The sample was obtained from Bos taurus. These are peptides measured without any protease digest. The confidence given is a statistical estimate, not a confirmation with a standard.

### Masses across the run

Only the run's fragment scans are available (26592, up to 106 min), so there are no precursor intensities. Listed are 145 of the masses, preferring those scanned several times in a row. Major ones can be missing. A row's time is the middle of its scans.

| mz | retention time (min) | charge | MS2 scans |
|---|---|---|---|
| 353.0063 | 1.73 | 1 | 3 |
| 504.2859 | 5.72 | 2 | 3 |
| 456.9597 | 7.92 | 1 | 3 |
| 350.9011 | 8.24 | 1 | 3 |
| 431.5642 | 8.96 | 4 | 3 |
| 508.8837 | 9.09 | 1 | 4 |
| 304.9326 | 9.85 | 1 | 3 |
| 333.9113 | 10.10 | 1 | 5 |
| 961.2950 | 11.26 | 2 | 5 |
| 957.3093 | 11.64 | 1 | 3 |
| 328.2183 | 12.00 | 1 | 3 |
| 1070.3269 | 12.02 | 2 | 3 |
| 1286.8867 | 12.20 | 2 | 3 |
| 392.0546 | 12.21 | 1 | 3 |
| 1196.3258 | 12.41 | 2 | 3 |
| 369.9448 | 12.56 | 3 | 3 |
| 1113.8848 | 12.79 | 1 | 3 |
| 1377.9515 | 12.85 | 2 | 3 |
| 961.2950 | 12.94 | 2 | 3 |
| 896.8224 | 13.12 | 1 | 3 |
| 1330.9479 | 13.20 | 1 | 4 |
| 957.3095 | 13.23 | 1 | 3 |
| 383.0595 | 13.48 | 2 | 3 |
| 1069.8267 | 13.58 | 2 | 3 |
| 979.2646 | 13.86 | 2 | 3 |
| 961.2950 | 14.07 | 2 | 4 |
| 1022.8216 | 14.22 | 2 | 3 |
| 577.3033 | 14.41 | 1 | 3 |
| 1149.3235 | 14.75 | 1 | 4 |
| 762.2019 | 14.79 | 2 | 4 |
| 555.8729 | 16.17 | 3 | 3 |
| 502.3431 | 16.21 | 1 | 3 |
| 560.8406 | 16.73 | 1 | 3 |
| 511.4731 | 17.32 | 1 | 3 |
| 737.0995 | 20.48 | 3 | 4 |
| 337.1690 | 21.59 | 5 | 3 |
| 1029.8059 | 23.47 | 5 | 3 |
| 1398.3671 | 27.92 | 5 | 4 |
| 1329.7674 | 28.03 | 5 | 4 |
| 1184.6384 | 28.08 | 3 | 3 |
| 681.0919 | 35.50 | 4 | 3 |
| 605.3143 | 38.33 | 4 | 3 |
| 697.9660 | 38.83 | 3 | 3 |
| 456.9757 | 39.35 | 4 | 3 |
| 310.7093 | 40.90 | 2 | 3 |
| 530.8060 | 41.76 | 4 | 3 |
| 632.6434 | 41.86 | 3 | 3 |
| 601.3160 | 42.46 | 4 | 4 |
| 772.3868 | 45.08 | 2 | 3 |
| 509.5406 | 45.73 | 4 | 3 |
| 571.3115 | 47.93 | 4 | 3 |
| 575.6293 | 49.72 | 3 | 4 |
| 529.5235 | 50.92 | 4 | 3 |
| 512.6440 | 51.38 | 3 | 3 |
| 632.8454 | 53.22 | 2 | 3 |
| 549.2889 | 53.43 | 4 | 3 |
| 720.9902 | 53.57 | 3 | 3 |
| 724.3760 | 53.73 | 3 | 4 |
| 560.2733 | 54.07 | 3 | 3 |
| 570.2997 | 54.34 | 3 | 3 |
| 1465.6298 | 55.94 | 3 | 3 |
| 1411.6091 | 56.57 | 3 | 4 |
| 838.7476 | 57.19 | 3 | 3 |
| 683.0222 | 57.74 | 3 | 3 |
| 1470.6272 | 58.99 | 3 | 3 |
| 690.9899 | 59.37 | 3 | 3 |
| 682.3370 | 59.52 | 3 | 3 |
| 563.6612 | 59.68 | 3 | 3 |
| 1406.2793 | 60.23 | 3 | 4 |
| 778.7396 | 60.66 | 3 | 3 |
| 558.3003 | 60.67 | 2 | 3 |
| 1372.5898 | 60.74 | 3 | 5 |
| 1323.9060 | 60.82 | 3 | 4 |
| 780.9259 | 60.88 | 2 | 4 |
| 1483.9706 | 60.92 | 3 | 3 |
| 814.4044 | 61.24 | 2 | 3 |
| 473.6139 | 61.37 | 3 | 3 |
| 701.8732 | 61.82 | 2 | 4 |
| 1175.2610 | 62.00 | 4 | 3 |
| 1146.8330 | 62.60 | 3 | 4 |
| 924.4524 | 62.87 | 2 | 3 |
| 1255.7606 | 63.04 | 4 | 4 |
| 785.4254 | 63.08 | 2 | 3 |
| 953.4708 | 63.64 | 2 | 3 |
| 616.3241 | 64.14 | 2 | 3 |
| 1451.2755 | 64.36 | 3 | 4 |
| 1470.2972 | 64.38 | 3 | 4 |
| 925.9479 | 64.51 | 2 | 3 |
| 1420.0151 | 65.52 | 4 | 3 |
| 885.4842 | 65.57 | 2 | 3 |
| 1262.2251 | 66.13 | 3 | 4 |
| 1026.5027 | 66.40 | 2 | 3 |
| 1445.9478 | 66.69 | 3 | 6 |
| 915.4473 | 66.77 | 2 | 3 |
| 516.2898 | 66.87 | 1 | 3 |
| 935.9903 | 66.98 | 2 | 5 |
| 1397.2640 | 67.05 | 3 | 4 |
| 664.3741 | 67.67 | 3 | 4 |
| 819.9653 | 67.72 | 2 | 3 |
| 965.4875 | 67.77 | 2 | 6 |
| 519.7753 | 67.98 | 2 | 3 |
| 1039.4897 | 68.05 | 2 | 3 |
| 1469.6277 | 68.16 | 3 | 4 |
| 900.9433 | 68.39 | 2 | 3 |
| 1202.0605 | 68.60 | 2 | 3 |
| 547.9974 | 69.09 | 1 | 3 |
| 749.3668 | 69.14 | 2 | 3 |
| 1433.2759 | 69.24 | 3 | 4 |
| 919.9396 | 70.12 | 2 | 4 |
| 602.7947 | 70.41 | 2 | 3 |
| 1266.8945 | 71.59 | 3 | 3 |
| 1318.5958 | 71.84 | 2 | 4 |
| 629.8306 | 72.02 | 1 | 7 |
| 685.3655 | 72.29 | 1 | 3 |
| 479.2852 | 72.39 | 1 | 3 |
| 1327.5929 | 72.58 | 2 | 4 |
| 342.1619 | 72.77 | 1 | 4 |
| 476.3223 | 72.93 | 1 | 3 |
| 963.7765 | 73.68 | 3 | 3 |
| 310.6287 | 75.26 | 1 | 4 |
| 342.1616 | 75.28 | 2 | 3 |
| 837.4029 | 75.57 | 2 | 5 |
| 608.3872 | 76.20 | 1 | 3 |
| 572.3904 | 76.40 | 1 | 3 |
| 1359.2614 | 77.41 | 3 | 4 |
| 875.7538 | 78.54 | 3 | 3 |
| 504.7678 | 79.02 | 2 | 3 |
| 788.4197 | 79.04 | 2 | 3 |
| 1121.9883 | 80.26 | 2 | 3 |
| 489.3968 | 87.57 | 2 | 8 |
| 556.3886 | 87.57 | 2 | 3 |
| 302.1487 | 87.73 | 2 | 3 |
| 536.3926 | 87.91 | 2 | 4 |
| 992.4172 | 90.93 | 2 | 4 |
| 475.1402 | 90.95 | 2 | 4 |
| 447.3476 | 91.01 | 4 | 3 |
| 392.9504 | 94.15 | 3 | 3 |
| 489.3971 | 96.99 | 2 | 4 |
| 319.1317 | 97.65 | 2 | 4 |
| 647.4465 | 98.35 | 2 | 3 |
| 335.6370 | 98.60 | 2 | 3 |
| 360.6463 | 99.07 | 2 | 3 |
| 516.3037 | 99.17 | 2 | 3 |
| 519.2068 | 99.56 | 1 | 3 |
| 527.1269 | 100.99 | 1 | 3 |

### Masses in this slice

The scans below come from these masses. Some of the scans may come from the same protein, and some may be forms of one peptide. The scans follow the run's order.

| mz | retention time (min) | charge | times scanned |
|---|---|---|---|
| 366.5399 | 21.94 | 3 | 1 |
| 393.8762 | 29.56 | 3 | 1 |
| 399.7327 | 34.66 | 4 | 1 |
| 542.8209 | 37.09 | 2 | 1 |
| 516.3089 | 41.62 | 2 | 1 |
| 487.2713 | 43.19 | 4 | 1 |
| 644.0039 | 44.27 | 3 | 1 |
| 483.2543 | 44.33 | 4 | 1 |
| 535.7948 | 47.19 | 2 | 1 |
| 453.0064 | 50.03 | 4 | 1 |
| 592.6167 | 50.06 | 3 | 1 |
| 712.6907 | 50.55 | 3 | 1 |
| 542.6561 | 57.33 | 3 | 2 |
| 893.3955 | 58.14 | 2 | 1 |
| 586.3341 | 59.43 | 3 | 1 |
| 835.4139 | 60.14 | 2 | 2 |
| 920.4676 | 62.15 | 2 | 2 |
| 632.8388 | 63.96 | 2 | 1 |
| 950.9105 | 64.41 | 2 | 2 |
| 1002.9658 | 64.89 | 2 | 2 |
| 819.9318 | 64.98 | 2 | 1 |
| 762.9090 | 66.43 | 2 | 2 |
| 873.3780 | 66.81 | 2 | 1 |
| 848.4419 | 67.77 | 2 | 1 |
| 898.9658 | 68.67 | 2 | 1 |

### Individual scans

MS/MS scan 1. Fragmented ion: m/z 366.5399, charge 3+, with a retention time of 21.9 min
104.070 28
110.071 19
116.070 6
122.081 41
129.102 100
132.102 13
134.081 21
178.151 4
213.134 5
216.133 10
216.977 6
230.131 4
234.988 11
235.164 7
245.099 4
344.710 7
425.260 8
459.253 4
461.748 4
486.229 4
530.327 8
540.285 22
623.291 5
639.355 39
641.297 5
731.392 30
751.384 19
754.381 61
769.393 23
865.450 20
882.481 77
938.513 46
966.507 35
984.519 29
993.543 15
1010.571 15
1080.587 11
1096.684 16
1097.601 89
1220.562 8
Best hit: SKKDVDRHL
Assignment confidence: 0.99
Could also be: n/a
Protein: Conserved oligomeric Golgi complex subunit 3 (COG3, E1BGA6)
Ion assignments:
- parent, 1097.601
- y7, 882.481
- y6, 754.381
- a8, 938.513
- y5, 639.355
- b8, 966.507
- y4, 540.285
- y7-NH3, 865.450
- immonium H, 110.071
- y8-NH3, 993.543
- y8, 1010.571
- y1, 132.102
- b2, 216.133
- y3, 425.260
- y3 2+, 213.134
- b4, 459.253
- int(DVDR), 486.229
- b4 2+, 230.131

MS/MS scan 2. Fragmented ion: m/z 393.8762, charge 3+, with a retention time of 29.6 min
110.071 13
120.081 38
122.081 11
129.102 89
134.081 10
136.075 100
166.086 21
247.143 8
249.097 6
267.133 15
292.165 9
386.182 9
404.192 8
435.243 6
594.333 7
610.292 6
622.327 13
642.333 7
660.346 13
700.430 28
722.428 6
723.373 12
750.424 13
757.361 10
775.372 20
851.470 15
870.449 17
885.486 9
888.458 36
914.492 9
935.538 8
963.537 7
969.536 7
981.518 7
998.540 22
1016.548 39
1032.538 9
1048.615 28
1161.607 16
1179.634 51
Best hit: YKLDKQHTF
Assignment confidence: 0.99
Could also be: n/a
Protein: Eukaryotic translation initiation factor 3 subunit B (EIF3B, A7MB16)
Ion assignments:
- immonium Y, 136.075
- y8, 1016.548
- immonium F, 120.081
- y7, 888.458
- y8-H2O, 998.540
- y1, 166.086
- y6, 775.372
- y7-H2O, 870.449
- y2, 267.133
- immonium H, 110.071
- y5, 660.346
- y6-H2O, 757.361
- y3-H2O, 386.182
- b2, 292.165
- y3, 404.192
- y5-H2O, 642.333

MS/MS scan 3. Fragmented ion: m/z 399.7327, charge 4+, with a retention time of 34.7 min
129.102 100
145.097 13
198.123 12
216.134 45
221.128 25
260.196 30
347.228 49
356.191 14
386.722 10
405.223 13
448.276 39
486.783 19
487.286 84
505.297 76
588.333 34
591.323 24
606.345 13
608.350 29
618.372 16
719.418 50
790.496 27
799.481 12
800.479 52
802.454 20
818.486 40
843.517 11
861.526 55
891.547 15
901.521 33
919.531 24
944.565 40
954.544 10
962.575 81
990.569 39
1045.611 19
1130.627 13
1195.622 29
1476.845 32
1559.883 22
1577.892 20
Best hit: unidentified

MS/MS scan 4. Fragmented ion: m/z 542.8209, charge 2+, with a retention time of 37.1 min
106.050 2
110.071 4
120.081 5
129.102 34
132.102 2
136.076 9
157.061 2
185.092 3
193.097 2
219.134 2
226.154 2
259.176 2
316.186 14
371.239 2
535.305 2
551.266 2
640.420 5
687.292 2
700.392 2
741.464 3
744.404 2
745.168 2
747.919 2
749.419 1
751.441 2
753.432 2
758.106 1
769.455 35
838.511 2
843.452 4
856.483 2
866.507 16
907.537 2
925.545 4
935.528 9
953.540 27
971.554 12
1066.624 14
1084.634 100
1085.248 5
Best hit: IKRLEEPSL
Assignment confidence: 0.98
Could also be: n/a
Protein: Dynamin-1-like protein (DNM1L, Q2KIA5)
Ion assignments:
- parent, 1084.634
- b6, 769.455
- b8, 953.540
- b7, 866.507
- y3, 316.186
- y8, 971.554
- b8-H2O, 935.528
- y7, 843.452
- a8, 925.545
- a6, 741.464
- a7, 838.511
- y2, 219.134
- y1, 132.102
- b6-H2O, 751.441

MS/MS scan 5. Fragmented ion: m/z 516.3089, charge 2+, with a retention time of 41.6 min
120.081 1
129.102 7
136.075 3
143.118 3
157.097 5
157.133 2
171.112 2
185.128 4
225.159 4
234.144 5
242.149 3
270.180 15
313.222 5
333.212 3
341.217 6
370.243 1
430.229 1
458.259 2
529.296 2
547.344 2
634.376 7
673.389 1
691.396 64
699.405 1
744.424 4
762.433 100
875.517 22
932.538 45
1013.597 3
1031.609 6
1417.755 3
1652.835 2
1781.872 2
Best hit: VGIAGSTLVSK
Assignment confidence: 0.99
Could also be: n/a
Protein: Putative ISG12(A) protein (isg12(a), Q6IED4)
Ion assignments:
- y8, 762.433
- y7, 691.396
- y10, 932.538
- y9, 875.517
- b3, 270.180
- a2, 129.102
- y6, 634.376
- b4, 341.217
- parent, 1031.609
- b2, 157.097
- y2, 234.144
- a4, 313.222
- int(IA), 185.128
- y8-H2O, 744.424
- y3, 333.212
- int(GIA), 242.149
- int(GI-CO), 143.118
- int(IA-CO), 157.133
- y5, 547.344
- int(GI), 171.112
- y10-NH3 2+, 458.259
- y7-H2O, 673.389
- b8, 699.405

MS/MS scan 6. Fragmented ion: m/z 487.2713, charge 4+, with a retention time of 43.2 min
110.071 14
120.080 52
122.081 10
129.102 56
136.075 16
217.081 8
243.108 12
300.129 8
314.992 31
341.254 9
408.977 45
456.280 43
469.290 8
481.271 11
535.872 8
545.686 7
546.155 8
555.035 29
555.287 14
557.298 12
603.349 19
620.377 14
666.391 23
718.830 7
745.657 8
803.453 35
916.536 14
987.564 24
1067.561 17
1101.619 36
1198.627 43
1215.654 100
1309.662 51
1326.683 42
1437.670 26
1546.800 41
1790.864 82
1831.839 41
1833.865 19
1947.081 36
Best hit: KVLDFQNNAIHYISRK
Assignment confidence: 0.99
Could also be: n/a
Protein: CD180 antigen (CD180, F1MFI2)
Ion assignments:
- y10, 1215.654
- y1-H2O, 129.102
- immonium F, 120.080
- b4, 456.280
- y10-NH3, 1198.627
- y11-NH3, 1326.683
- y9, 1101.619
- y6, 803.453
- y8, 987.564
- y5, 666.391
- b5, 603.349
- immonium Y, 136.075
- immonium H, 110.071
- y7, 916.536
- int(QN), 243.108
- b3, 341.254
- int(NNA), 300.129

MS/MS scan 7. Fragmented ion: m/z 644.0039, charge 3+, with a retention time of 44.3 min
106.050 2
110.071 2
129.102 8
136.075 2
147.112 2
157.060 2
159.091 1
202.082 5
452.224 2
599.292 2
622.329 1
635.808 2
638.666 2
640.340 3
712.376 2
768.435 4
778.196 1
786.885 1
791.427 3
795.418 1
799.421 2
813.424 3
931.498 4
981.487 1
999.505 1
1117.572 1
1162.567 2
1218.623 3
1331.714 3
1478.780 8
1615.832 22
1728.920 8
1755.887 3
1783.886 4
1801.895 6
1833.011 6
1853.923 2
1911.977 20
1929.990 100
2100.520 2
Best hit: SNIHFITWYKENLHK
Assignment confidence: 0.99
Could also be: n/a
Protein: CD180 antigen (CD180, F1MFI2)
Ion assignments:
- parent, 1929.990
- y12, 1615.832
- y1-H2O, 129.102
- y13, 1728.920
- y11, 1478.780
- b2, 202.082
- y7, 931.498
- b14, 1783.886
- y6, 768.435
- y5, 640.340
- a14, 1755.887
- y10, 1331.714
- y9, 1218.623
- b7, 813.424
- immonium H, 110.071
- b6, 712.376
- b4, 452.224
- y12-H2O 2+, 799.421
- immonium Y, 136.075
- b9, 1162.567
- b5, 599.292
- y1, 147.112
- b8, 999.505
- y8, 1117.572
- immonium W, 159.091
- b8-H2O, 981.487
- y5-H2O, 622.329
- b7-H2O, 795.418

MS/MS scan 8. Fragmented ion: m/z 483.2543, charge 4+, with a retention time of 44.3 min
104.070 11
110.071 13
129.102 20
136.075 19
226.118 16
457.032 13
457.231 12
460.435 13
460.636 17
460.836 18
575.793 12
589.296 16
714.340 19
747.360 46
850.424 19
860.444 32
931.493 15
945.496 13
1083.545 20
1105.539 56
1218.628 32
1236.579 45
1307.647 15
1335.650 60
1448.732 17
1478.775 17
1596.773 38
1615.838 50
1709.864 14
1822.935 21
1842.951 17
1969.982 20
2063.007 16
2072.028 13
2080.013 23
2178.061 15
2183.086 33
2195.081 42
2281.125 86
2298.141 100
Same neutral mass as scan 7, at another charge and at about the same time. Recurring here: that scan's y7, y9, y11 and y12.
Best hit: SNIHFITWYKENLHK
Assignment confidence: 0.90
Could also be: n/a
Protein: CD180 antigen (CD180, F1MFI2)
Ion assignments:
- y12, 1615.838
- y9, 1218.628
- y1-H2O, 129.102
- immonium Y, 136.075
- y14, 1842.951
- y11, 1478.775
- y7, 931.493
- immonium H, 110.071

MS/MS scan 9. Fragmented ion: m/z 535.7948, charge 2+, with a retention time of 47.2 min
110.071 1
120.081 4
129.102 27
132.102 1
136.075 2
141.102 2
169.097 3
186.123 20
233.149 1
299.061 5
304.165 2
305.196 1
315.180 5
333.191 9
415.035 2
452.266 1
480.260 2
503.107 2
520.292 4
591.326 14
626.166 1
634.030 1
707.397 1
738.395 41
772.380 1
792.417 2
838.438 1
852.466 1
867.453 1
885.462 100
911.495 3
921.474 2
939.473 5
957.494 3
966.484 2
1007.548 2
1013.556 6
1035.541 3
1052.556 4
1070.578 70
Best hit: GKFFARMTL
Assignment confidence: 0.99
Could also be: n/a
Protein: Eukaryotic translation initiation factor 3 subunit B (EIF3B, A7MB16)
Ion assignments:
- y7, 885.462
- parent, 1070.578
- y6, 738.395
- b2, 186.123
- y5, 591.326
- b3, 333.191
- y8, 1013.556
- b3-H2O, 315.180
- immonium F, 120.081
- y4, 520.292
- b2-NH3, 169.097
- b4, 480.260
- b8-H2O, 921.474
- b7, 838.438
- b6, 707.397
- y2, 233.149
- y1, 132.102
- y7-H2O, 867.453
- a4, 452.266
- a3, 305.196

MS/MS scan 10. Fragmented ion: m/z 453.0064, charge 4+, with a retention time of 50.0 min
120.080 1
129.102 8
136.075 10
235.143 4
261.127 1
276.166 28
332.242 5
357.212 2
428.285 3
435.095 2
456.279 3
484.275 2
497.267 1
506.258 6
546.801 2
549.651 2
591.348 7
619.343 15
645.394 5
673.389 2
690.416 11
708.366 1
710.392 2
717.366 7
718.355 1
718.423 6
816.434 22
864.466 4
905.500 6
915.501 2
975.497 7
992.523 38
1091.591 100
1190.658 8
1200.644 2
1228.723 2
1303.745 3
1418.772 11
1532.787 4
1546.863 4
Best hit: YVKDLVVQRLGFDTR
Assignment confidence: 0.99
Could also be: n/a
Protein: ATP-dependent 6-phosphofructokinase, liver type (PFKL, A1A4J1)
Ion assignments:
- y9, 1091.591
- y8, 992.523
- y2, 276.166
- b5, 619.343
- y12, 1418.772
- immonium Y, 136.075
- y10, 1190.658
- a5, 591.348
- y8-NH3, 975.497
- b4, 506.258
- y7, 864.466
- a2, 235.143
- y13, 1546.863
- y11, 1303.745
- int(VKDL), 456.279
- int(KDL), 357.212
- y6, 708.366
- immonium F, 120.080

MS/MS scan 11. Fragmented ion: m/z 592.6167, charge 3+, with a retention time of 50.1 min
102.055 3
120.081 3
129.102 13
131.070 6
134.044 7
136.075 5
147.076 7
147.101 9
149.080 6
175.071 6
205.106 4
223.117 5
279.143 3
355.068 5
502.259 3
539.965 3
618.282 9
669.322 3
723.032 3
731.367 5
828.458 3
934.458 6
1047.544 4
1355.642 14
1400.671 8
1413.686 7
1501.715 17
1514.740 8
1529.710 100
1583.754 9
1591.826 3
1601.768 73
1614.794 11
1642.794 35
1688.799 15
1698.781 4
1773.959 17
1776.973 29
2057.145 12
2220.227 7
Best hit: SSSTFRCFTRVQELD
Assignment confidence: 0.99
Could also be: n/a
Protein: CD180 antigen (CD180, F1MFI2)
Ion assignments:
- b13, 1529.710
- y13, 1601.768
- b14, 1642.794
- a13, 1501.715
- y14, 1688.799
- a14, 1614.794
- y13-H2O, 1583.754
- b12, 1400.671
- y12, 1514.740
- y1, 134.044
- a2, 147.076
- y11, 1413.686
- b2, 175.071
- immonium E, 102.055
- immonium F, 120.081

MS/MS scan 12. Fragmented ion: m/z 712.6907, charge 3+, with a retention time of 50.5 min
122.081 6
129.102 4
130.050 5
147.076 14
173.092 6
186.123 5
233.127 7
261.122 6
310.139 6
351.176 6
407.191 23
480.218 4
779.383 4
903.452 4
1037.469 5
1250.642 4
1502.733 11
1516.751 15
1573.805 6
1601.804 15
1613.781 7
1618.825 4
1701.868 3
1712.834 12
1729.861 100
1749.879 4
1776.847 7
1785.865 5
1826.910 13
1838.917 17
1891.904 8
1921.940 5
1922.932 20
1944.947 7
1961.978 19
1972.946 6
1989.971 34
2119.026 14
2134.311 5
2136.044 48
Best hit: NVHEWLEETKVHVQPYQ
Assignment confidence: 0.99
Could also be: n/a
Protein: Ras-related protein Rab-39B (RAB39B, Q17QU4)
Ion assignments:
- b14, 1729.861
- parent, 2136.044
- b16, 1989.971
- y3, 407.191
- y15, 1922.932
- a16, 1961.978
- b13, 1601.804
- y1, 147.076
- b15, 1826.910
- b14-NH3, 1712.834
- b12, 1502.733
- int(PY-CO), 233.127
- a13, 1573.805
- b16-NH3, 1972.946
- int(PY), 261.122
- b3, 351.176
- y2, 310.139
- a2, 186.123
- y14, 1785.865
- y1-NH3, 130.050
- b8, 1037.469
- b4, 480.218
- b6, 779.383
- a14, 1701.868

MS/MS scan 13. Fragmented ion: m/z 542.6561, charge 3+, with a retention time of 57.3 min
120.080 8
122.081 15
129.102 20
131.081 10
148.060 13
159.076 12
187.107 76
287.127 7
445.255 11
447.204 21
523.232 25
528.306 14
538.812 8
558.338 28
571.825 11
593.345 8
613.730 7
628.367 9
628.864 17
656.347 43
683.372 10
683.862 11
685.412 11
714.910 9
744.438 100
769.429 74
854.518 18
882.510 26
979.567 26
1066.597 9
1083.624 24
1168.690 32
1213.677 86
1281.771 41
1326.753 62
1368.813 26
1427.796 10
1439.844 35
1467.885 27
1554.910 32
Best hit: ASNNIRIIPPHLLPA
Assignment confidence: 0.99
Could also be: n/a
Protein: CD180 antigen (CD180, F1MFI2)
Ion assignments:
- y7, 744.438
- b11, 1213.677
- y2, 187.107
- b7, 769.429
- b12, 1326.753
- b6, 656.347
- b13, 1439.844
- y14, 1554.910
- int(PPHLL), 558.338
- y13, 1467.885
- b9, 979.567
- b8, 882.510
- a8, 854.518
- b2, 159.076
- int(IPPH), 445.255
- a2, 131.081
- b10 2+, 538.812

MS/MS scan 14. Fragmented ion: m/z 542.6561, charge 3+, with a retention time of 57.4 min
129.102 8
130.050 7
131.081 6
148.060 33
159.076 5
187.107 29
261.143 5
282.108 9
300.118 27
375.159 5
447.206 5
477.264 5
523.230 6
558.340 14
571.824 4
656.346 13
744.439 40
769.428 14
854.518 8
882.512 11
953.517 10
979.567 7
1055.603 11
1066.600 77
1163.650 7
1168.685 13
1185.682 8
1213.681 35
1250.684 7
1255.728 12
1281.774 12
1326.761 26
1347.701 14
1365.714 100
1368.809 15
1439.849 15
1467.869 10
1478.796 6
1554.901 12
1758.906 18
Same precursor as scan 13 and at about the same time. Shared peaks include scan 13's b9, b11, b12, b13, y2, y7, y13 and y14.
Best hit: ASNNIRIIPPHLLPA
Assignment confidence: 0.99
Could also be: n/a
Protein: CD180 antigen (CD180, F1MFI2)
Ion assignments:
- y7, 744.439
- b11, 1213.681
- y2, 187.107
- b12, 1326.761
- b13, 1439.849
- b7, 769.428
- int(PPHLL), 558.340
- b6, 656.346
- y14, 1554.901
- b8, 882.512
- y13, 1467.869
- a11, 1185.682
- a8, 854.518
- b9, 979.567
- a2, 131.081
- b2, 159.076

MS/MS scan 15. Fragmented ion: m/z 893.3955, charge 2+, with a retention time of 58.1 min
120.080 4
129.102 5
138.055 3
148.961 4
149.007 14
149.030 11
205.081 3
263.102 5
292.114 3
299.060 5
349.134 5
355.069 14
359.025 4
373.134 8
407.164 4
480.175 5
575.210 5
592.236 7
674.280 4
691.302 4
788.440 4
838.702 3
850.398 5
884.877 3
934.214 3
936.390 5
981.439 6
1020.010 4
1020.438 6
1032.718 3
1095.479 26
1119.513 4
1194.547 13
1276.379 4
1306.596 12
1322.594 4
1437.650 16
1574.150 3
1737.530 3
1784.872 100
Best hit: FDSNQVNMEKIMGSEG
Assignment confidence: 0.99
Could also be: n/a
Protein: LOC785621 protein (LOC785621, A6QL71)
Ion assignments:
- y10, 1095.479
- b12, 1437.650
- y11, 1194.547
- b11, 1306.596
- b5, 592.236
- y9, 981.439
- y8, 850.398
- b5-NH3, 575.210
- y5, 480.175
- y4, 349.134
- b8, 936.390
- b2, 263.102
- immonium F, 120.080
- y12, 1322.594
- b6, 691.302
- b6-NH3, 674.280
- y2, 205.081
- y3, 292.114
- parent-NH3 2+, 884.877

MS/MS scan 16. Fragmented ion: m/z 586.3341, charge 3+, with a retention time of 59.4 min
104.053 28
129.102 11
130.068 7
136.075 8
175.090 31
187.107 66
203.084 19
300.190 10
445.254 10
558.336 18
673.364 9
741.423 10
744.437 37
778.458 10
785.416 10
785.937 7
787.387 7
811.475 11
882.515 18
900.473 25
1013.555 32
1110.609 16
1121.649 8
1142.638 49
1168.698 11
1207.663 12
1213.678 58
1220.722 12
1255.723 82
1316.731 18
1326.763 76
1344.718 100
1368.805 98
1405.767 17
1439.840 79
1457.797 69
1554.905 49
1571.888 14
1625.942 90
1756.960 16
Relative to scan 13, the neutral mass is about 131.03 Da heavier. Recurring here: scan 13's y2, y7 and y14. Moved by the same mass: that scan's b6 to 787.387 (b7 here), b7 to 900.473 (b8 here), b8 to 1013.555 (b9 here), b9 to 1110.609 (b10 here), b11 to 1344.718 (b12 here).
Best hit: MASNNIRIIPPHLLPA
Assignment confidence: 0.99
Could also be: n/a
Protein: CD180 antigen (CD180, F1MFI2)
Ion assignments:
- b12, 1344.718
- y15, 1625.942
- b13, 1457.797
- y2, 187.107
- y14, 1554.905
- y7, 744.437
- b9, 1013.555
- a2, 175.090
- immonium M, 104.053
- b8, 900.473
- b2, 203.084
- int(PPHLL), 558.336
- a12, 1316.731
- b10, 1110.609
- b11, 1207.663
- int(IPPH), 445.254
- y3, 300.190
- b14 2+, 785.937
- b7, 787.387

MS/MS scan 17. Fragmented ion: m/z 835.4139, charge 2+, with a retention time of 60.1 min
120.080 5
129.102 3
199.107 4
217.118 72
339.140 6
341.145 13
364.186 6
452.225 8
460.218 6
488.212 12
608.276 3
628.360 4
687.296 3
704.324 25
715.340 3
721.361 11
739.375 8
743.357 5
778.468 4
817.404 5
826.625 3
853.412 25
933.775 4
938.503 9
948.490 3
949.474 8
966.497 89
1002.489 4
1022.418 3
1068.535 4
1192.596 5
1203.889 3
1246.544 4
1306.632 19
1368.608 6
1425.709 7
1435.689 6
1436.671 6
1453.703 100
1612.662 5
Best hit: SNHISSINLPENFPT
Assignment confidence: 0.99
Could also be: n/a
Protein: CD180 antigen (CD180, F1MFI2)
Ion assignments:
- b13, 1453.703
- b9, 966.497
- y2, 217.118
- y6, 704.324
- b8, 853.412
- b12, 1306.632
- int(PEN), 341.145
- int(PENF), 488.212
- b7-H2O, 721.361
- a9, 938.503
- b7, 739.375
- b9-NH3, 949.474
- b4, 452.225
- a13, 1425.709
- b13-NH3, 1436.671
- b3, 339.140
- y4-H2O, 460.218
- y3, 364.186
- b13-H2O, 1435.689
- b11, 1192.596
- y7, 817.404
- immonium F, 120.080
- y2-H2O, 199.107
- y6-NH3, 687.296
- b9-H2O, 948.490
- b6-H2O, 608.276

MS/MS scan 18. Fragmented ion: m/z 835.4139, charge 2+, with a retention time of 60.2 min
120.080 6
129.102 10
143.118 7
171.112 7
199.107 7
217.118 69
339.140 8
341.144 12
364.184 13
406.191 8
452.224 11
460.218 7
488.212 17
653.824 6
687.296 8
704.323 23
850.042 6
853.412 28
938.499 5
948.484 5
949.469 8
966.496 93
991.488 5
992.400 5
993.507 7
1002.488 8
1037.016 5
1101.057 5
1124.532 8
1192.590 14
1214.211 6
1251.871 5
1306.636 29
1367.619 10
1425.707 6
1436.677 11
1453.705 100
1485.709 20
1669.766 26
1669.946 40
Same precursor as scan 17 and at about the same time. The peaks in common include that scan's b8, b9, b11, b12, b13, y2, y3 and y6.
Best hit: SNHISSINLPENFPT
Assignment confidence: 0.99
Could also be: n/a
Protein: CD180 antigen (CD180, F1MFI2)
Ion assignments:
- b13, 1453.705
- b9, 966.496
- y2, 217.118
- b12, 1306.636
- b8, 853.412
- y6, 704.323
- int(PENF), 488.212
- b11, 1192.590
- y3, 364.184
- int(PEN), 341.144
- b4, 452.224
- b13-NH3, 1436.677
- y6-NH3, 687.296
- b9-NH3, 949.469
- b3, 339.140
- y4-H2O, 460.218
- y2-H2O, 199.107
- a13, 1425.707
- immonium F, 120.080
- b12 2+, 653.824
- b9-H2O, 948.484
- a9, 938.499

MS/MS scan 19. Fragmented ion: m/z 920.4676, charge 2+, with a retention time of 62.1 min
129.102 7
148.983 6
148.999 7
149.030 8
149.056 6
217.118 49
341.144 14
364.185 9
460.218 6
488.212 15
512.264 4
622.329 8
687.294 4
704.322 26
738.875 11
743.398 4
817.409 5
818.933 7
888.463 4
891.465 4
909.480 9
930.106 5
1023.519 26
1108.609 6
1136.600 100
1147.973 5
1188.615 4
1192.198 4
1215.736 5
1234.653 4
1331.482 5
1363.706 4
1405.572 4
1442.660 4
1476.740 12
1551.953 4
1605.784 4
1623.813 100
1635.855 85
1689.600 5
Against scan 17, this peptide measures about 170.11 Da heavier. The peaks in common include scan 17's y2, y3, y6 and y7. Moved by the same mass: that scan's b4 to 622.329 (b6 here), b7 to 909.480 (b9 here), b8 to 1023.519 (b10 here), b9 to 1136.600 (b11 here), b12 to 1476.740 (b14 here).
Best hit: LGSNHISSINLPENFPT
Assignment confidence: 0.90
Could also be: n/a
Protein: CD180 antigen (CD180, F1MFI2)
Ion assignments:
- b15, 1623.813
- b11, 1136.600
- y2, 217.118
- b10, 1023.519
- y6, 704.322
- int(PENF), 488.212
- int(PEN), 341.144
- b14, 1476.740
- b14 2+, 738.875
- b9, 909.480
- y3, 364.185
- b6, 622.329
- y4-H2O, 460.218
- a11, 1108.609
- y7, 817.409
- b15-H2O, 1605.784
- b9-H2O, 891.465
- b10 2+, 512.264
- y6-NH3, 687.294

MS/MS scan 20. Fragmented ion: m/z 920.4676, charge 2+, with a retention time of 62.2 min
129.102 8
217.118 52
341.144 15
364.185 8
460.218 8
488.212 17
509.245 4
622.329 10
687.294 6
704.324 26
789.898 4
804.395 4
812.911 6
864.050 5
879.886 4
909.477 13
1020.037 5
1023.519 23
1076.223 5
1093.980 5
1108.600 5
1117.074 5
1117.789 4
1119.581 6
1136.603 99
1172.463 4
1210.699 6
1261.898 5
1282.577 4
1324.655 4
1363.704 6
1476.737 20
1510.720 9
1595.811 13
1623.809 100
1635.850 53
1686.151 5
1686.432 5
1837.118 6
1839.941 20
Same precursor as scan 19 and at about the same time. Shared peaks include scan 19's b9, b10, b11, b14, b15, y2, y3 and y6.
Best hit: LGSNHISSINLPENFPT
Assignment confidence: 0.90
Could also be: n/a
Protein: CD180 antigen (CD180, F1MFI2)
Ion assignments:
- b15, 1623.809
- b11, 1136.603
- y2, 217.118
- y6, 704.324
- b10, 1023.519
- b14, 1476.737
- int(PENF), 488.212
- int(PEN), 341.144
- a15, 1595.811
- b9, 909.477
- b6, 622.329
- y4-H2O, 460.218
- y3, 364.185
- b11-NH3, 1119.581
- y6-NH3, 687.294
- b5, 509.245

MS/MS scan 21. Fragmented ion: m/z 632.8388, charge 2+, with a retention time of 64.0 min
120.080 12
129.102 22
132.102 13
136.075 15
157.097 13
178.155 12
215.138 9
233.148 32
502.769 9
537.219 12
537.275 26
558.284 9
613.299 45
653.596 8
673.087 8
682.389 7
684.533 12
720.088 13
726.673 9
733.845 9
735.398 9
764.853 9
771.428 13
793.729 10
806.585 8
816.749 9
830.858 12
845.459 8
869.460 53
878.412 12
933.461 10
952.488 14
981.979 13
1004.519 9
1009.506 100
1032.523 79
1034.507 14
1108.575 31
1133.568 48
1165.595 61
Best hit: VGVGWRVDYTL
Assignment confidence: 0.99
Could also be: n/a
Protein: COMM domain-containing protein 4 (COMMD4, Q5E9V6)
Ion assignments:
- y8, 1009.506
- b9, 1032.523
- y10, 1165.595
- b8, 869.460
- b10, 1133.568
- y2, 233.148
- y9, 1108.575
- a2, 129.102
- immonium Y, 136.075
- y7, 952.488
- y1, 132.102
- b2, 157.097
- b10-H2O 2+, 558.284
- y2-H2O, 215.138

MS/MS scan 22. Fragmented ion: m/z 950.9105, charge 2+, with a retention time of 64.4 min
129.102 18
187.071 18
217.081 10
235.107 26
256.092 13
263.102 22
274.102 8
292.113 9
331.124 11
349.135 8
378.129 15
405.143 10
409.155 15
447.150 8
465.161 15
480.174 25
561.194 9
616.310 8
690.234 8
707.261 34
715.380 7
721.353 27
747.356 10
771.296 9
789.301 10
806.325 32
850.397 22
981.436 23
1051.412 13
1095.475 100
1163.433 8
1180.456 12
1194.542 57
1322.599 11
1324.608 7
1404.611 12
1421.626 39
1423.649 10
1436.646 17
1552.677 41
Against scan 15, the neutral mass is about 115.03 Da heavier. The peaks in common include scan 15's y3, y4, y5, y8, y9, y10, y11 and y12. Shifted by that mass: scan 15's b2 to 378.129 (b3 here), b5 to 707.261 (b6 here), b6 to 806.325 (b7 here), b8 to 1051.412 (b9 here), b11 to 1421.626 (b12 here).
Best hit: DFDSNQVNMEKIMGSEG
Assignment confidence: 0.99
Could also be: n/a
Protein: LOC785621 protein (LOC785621, A6QL71)
Ion assignments:
- y10, 1095.475
- y11, 1194.542
- b13, 1552.677
- b12, 1421.626
- b6, 707.261
- b7, 806.325
- y7, 721.353
- a2, 235.107
- y5, 480.174
- y9, 981.436
- y8, 850.397
- b2, 263.102
- y2-H2O, 187.071
- y13, 1436.646
- b4, 465.161
- b3, 378.129
- b9, 1051.412
- b12-NH3, 1404.611
- b10, 1180.456
- y12, 1322.599
- y4-H2O, 331.124
- int(SE), 217.081
- int(MGSE), 405.143
- b7-NH3, 789.301
- b5-H2O, 561.194
- y3, 292.113
- b4-H2O, 447.150
- b6-NH3, 690.234
- y3-H2O, 274.102
- b10-NH3, 1163.433
- y4, 349.135

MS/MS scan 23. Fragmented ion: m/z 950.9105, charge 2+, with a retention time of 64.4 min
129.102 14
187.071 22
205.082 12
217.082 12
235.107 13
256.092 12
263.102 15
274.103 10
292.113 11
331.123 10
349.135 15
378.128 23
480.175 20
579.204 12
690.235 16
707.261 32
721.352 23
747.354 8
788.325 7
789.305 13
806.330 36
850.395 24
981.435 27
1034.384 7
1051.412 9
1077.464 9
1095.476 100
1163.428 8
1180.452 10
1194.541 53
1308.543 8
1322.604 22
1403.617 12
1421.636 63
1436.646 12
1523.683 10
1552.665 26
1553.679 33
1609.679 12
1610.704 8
Same precursor as scan 22 and at about the same time. The peaks in common include that scan's y5, y7, y8, y9, y10, y11, y12 and y13.
Best hit: DFDSNQVNMEKIMGSEG
Assignment confidence: 0.99
Could also be: n/a
Protein: LOC785621 protein (LOC785621, A6QL71)
Ion assignments:
- y10, 1095.476
- b12, 1421.636
- y11, 1194.541
- b7, 806.330
- b13 M+1, 1553.679
- b6, 707.261
- y9, 981.435
- b13, 1552.665
- y8, 850.395
- b3, 378.128
- y7, 721.352
- y2-H2O, 187.071
- y12, 1322.604
- y5, 480.175
- b6-NH3, 690.235
- y4, 349.135
- b2, 263.102
- a2, 235.107
- b7-NH3, 789.305
- y2, 205.082
- b5, 579.204
- b12-H2O, 1403.617
- b14, 1609.679
- y13, 1436.646
- int(SE), 217.082
- y3, 292.113
- b10, 1180.452
- y14, 1523.683
- y4-H2O, 331.123
- y3-H2O, 274.103
- y10-H2O, 1077.464
- b9, 1051.412
- b10-NH3, 1163.428
- b11, 1308.543
- b7-H2O, 788.325
- b9-NH3, 1034.384

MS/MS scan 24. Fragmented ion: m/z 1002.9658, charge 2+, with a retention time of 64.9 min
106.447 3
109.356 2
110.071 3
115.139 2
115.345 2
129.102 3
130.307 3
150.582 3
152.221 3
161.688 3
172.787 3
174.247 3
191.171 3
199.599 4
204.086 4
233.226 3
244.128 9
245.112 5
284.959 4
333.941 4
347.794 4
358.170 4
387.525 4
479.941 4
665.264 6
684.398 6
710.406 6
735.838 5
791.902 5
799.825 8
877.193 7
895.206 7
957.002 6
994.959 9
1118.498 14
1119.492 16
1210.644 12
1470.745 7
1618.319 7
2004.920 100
Best hit: unidentified

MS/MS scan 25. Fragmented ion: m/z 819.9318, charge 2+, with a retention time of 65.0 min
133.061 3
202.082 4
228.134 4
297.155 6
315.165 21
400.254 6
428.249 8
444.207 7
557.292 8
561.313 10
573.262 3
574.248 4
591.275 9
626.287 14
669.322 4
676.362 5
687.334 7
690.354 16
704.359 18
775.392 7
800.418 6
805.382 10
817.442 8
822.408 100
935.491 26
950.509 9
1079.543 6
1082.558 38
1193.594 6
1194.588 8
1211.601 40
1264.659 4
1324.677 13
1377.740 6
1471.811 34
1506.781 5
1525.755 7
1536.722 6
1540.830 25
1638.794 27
Best hit: ISNLEFIPVHNLEN
Assignment confidence: 0.99
Could also be: n/a
Protein: CD180 antigen (CD180, F1MFI2)
Ion assignments:
- y7, 822.408
- y10, 1211.601
- y9, 1082.558
- y8, 935.491
- b3, 315.165
- b6, 704.359
- int(PVHNLE), 690.354
- y5, 626.287
- y11, 1324.677
- y7-NH3, 805.382
- int(PVHNL), 561.313
- b4, 428.249
- b5, 557.292
- b7, 817.442
- y10-H2O M+1, 1194.588
- b6-NH3, 687.334
- int(SNLE), 444.207
- y13, 1525.755
- a4, 400.254
- b12, 1377.740
- b3-H2O, 297.155
- b7-NH3, 800.418
- y10-H2O, 1193.594
- a6, 676.362
- b13, 1506.781
- int(NL), 228.134
- b11, 1264.659
- int(SN), 202.082
- y1, 133.061

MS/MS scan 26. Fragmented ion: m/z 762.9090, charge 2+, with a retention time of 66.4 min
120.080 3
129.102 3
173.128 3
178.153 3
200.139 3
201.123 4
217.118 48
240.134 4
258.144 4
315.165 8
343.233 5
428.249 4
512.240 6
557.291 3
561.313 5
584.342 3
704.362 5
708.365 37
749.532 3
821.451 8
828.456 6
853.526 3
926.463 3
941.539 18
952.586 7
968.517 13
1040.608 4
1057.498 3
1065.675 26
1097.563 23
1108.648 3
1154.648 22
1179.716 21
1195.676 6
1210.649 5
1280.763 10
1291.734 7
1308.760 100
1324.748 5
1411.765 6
Relative to scan 25, the neutral mass is about 114.05 Da lighter. The peaks in common include that scan's b3, b4, b5 and b6. Shifted by that mass: scan 25's y5 to 512.240 (y4 here), y7 to 708.365 (y6 here), y8 to 821.451 (y7 here), y9 to 968.517 (y8 here), y10 to 1097.563 (y9 here).
Best hit: ISNLEFIPVHNLE
Assignment confidence: 0.99
Could also be: n/a
Protein: CD180 antigen (CD180, F1MFI2)
Ion assignments:
- y6, 708.365
- y9, 1097.563
- y8, 968.517
- b3, 315.165
- y7, 821.451
- y4, 512.240
- y10, 1210.649
- b6, 704.362
- int(PVHNL), 561.313
- b2, 201.123
- b4, 428.249
- b5, 557.291
- a2, 173.128
- immonium F, 120.080
Likely co-fragmented peptide: ISGLNVLRVINEPT, 2+, precursor 762.94. Ions: y2 217.118, b3 258.144, b6 584.342, y7 828.456, b8 853.526, y8 941.539, b9 952.586, y9 1040.608, b10 1065.675, y10 1154.648, b11 1179.716, b12 1308.760, y12 1324.748

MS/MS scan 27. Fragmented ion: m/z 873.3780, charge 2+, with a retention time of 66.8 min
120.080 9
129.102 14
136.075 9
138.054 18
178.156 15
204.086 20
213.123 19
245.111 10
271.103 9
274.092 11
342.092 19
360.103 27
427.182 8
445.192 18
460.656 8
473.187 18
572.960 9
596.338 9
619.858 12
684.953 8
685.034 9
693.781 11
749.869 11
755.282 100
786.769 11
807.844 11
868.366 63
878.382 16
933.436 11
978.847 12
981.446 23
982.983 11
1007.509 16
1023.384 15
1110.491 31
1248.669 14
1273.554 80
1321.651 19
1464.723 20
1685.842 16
Best hit: EDDIYEILPEEEHD
Assignment confidence: 0.99
Could also be: n/a
Protein: Src kinase-associated phosphoprotein 1 (SKAP1, A0AAA9TGP3)
Ion assignments:
- y6, 755.282
- y10, 1273.554
- y7, 868.366
- y9, 1110.491
- b3, 360.103
- y8, 981.446
- b3-H2O, 342.092
- b4, 473.187
- a4, 445.192
- b7, 878.382
- immonium Y, 136.075
- y2, 271.103

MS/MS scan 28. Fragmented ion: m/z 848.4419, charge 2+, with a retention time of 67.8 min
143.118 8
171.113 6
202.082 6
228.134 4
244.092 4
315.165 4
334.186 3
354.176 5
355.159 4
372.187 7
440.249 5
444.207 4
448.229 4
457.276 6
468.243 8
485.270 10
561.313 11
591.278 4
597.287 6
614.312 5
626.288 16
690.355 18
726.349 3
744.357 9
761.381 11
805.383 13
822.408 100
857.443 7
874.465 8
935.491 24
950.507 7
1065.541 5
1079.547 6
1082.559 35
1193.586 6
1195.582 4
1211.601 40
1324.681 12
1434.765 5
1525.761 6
Relative to scan 25, this peptide measures about 57.02 Da heavier. Shared peaks include scan 25's y5, y7, y8, y9, y10, y11 and y13. Moved by the same mass: that scan's b3 to 372.187 (b4 here), b4 to 485.270 (b5 here), b5 to 614.312 (b6 here), b6 to 761.381 (b7 here), b7 to 874.465 (b8 here).
Best hit: GISNLEFIPVHNLEN
Assignment confidence: 0.99
Could also be: n/a
Protein: CD180 antigen (CD180, F1MFI2)
Ion assignments:
- y7, 822.408
- y10, 1211.601
- y9, 1082.559
- y8, 935.491
- int(PVHNLE), 690.355
- y5, 626.288
- y7-NH3, 805.383
- y11, 1324.681
- int(PVHNL), 561.313
- b7, 761.381
- b5, 485.270
- b7-NH3, 744.357
- a2, 143.118
- b8, 874.465
- b4, 372.187
- b8-NH3, 857.443
- y10-H2O, 1193.586
- a5, 457.276
- b6-NH3, 597.287
- int(SN), 202.082
- b2, 171.113
- y13, 1525.761
- b13, 1434.765
- b6, 614.312
- b4-H2O, 354.176
- y9-NH3, 1065.541
- int(SNLE), 444.207
- int(PVHN), 448.229
- y2-H2O, 244.092
- b4-NH3, 355.159
- int(ISN), 315.165
- int(NL), 228.134
- int(PVH), 334.186

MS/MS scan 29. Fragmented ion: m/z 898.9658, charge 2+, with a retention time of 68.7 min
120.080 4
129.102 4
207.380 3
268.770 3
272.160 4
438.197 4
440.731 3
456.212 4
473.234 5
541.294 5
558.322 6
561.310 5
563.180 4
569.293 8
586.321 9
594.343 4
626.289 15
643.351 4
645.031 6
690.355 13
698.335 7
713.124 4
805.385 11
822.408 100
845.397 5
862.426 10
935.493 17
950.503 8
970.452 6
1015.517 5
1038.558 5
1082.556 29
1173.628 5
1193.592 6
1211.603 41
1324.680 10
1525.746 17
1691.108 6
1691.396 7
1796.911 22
Compared with scan 28, this peptide measures about 101.05 Da heavier. Recurring here: that scan's y5, y7, y8, y9, y10, y11 and y13. Moved by the same mass: scan 28's b2 to 272.160 (b3 here), b4 to 473.234 (b5 here), b5 to 586.321 (b6 here), b7 to 862.426 (b8 here).
Best hit: TGISNLEFIPVHNLEN
Assignment confidence: 0.90
Could also be: n/a
Protein: CD180 antigen (CD180, F1MFI2)
Ion assignments:
- y7, 822.408
- y10, 1211.603
- y9, 1082.556
- parent, 1796.911
- y8, 935.493
- y13, 1525.746
- y5, 626.289
- int(PVHNLE), 690.355
- y7-NH3, 805.385
- b8, 862.426
- y11, 1324.680
- b6, 586.321
- b6-NH3, 569.293
- b7-NH3, 698.335
- y10-H2O, 1193.592
- a6, 558.322
- int(PVHNL), 561.310
- b8-NH3, 845.397
- b5, 473.234
- immonium F, 120.080
- b3, 272.160
- b5-NH3, 456.212

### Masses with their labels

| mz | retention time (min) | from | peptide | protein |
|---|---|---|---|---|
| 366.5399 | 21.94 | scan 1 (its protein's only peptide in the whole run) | SKKDVDRHL | COG3 (rests on one peptide) |
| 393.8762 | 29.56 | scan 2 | YKLDKQHTF | EIF3B |
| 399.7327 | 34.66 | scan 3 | unassigned | - |
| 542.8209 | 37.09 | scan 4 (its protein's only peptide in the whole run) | IKRLEEPSL | DNM1L (rests on one peptide) |
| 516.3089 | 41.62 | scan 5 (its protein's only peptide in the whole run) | VGIAGSTLVSK | isg12(a) (rests on one peptide) |
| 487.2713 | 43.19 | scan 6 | KVLDFQNNAIHYISRK | CD180 |
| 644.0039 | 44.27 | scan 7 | SNIHFITWYKENLHK | CD180 |
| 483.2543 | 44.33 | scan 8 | SNIHFITWYKENLHK | CD180 |
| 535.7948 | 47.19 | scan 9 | GKFFARMTL | EIF3B |
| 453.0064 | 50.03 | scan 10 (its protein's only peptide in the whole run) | YVKDLVVQRLGFDTR | PFKL (rests on one peptide) |
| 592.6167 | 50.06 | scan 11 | SSSTFRCFTRVQELD | CD180 |
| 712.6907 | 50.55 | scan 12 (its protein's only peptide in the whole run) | NVHEWLEETKVHVQPYQ | RAB39B (rests on one peptide) |
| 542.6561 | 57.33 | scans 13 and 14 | ASNNIRIIPPHLLPA | CD180 |
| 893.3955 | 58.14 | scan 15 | FDSNQVNMEKIMGSEG | LOC785621 protein (A6QL71) |
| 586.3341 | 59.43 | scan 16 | MASNNIRIIPPHLLPA | CD180 |
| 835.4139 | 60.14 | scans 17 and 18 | SNHISSINLPENFPT | CD180 |
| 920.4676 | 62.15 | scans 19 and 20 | LGSNHISSINLPENFPT | CD180 |
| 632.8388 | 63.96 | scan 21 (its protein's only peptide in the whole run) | VGVGWRVDYTL | COMMD4 (rests on one peptide) |
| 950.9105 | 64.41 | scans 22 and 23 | DFDSNQVNMEKIMGSEG | LOC785621 protein (A6QL71) |
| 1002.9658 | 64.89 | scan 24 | unassigned | - |
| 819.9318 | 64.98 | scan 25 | ISNLEFIPVHNLEN | CD180 |
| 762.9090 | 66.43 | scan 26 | ISNLEFIPVHNLE | CD180 |
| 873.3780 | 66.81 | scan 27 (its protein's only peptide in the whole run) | EDDIYEILPEEEHD | SKAP1 (rests on one peptide) |
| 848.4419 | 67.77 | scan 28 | GISNLEFIPVHNLEN | CD180 |
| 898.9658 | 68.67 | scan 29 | TGISNLEFIPVHNLEN | CD180 |

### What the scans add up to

- Scans 2 and 9: 2 peptides of Eukaryotic translation initiation factor 3 subunit B (EIF3B, A7MB16). These scans cover residues 225-233 and 407-415 of its 786 residues.
- Scans 6, 7, 8, 11, 13, 14, 16, 17, 18, 19, 20, 25, 26, 28 and 29: 11 peptides of CD180 antigen (CD180, F1MFI2). These scans cover residues 135-150, 156-172, 176-191, 290-304, 550-565 and 584-598 of its 661 residues.
- Scans 15, 22 and 23: 2 peptides of LOC785621 protein (LOC785621, A6QL71). These scans cover residues 226-242 of its 340 residues.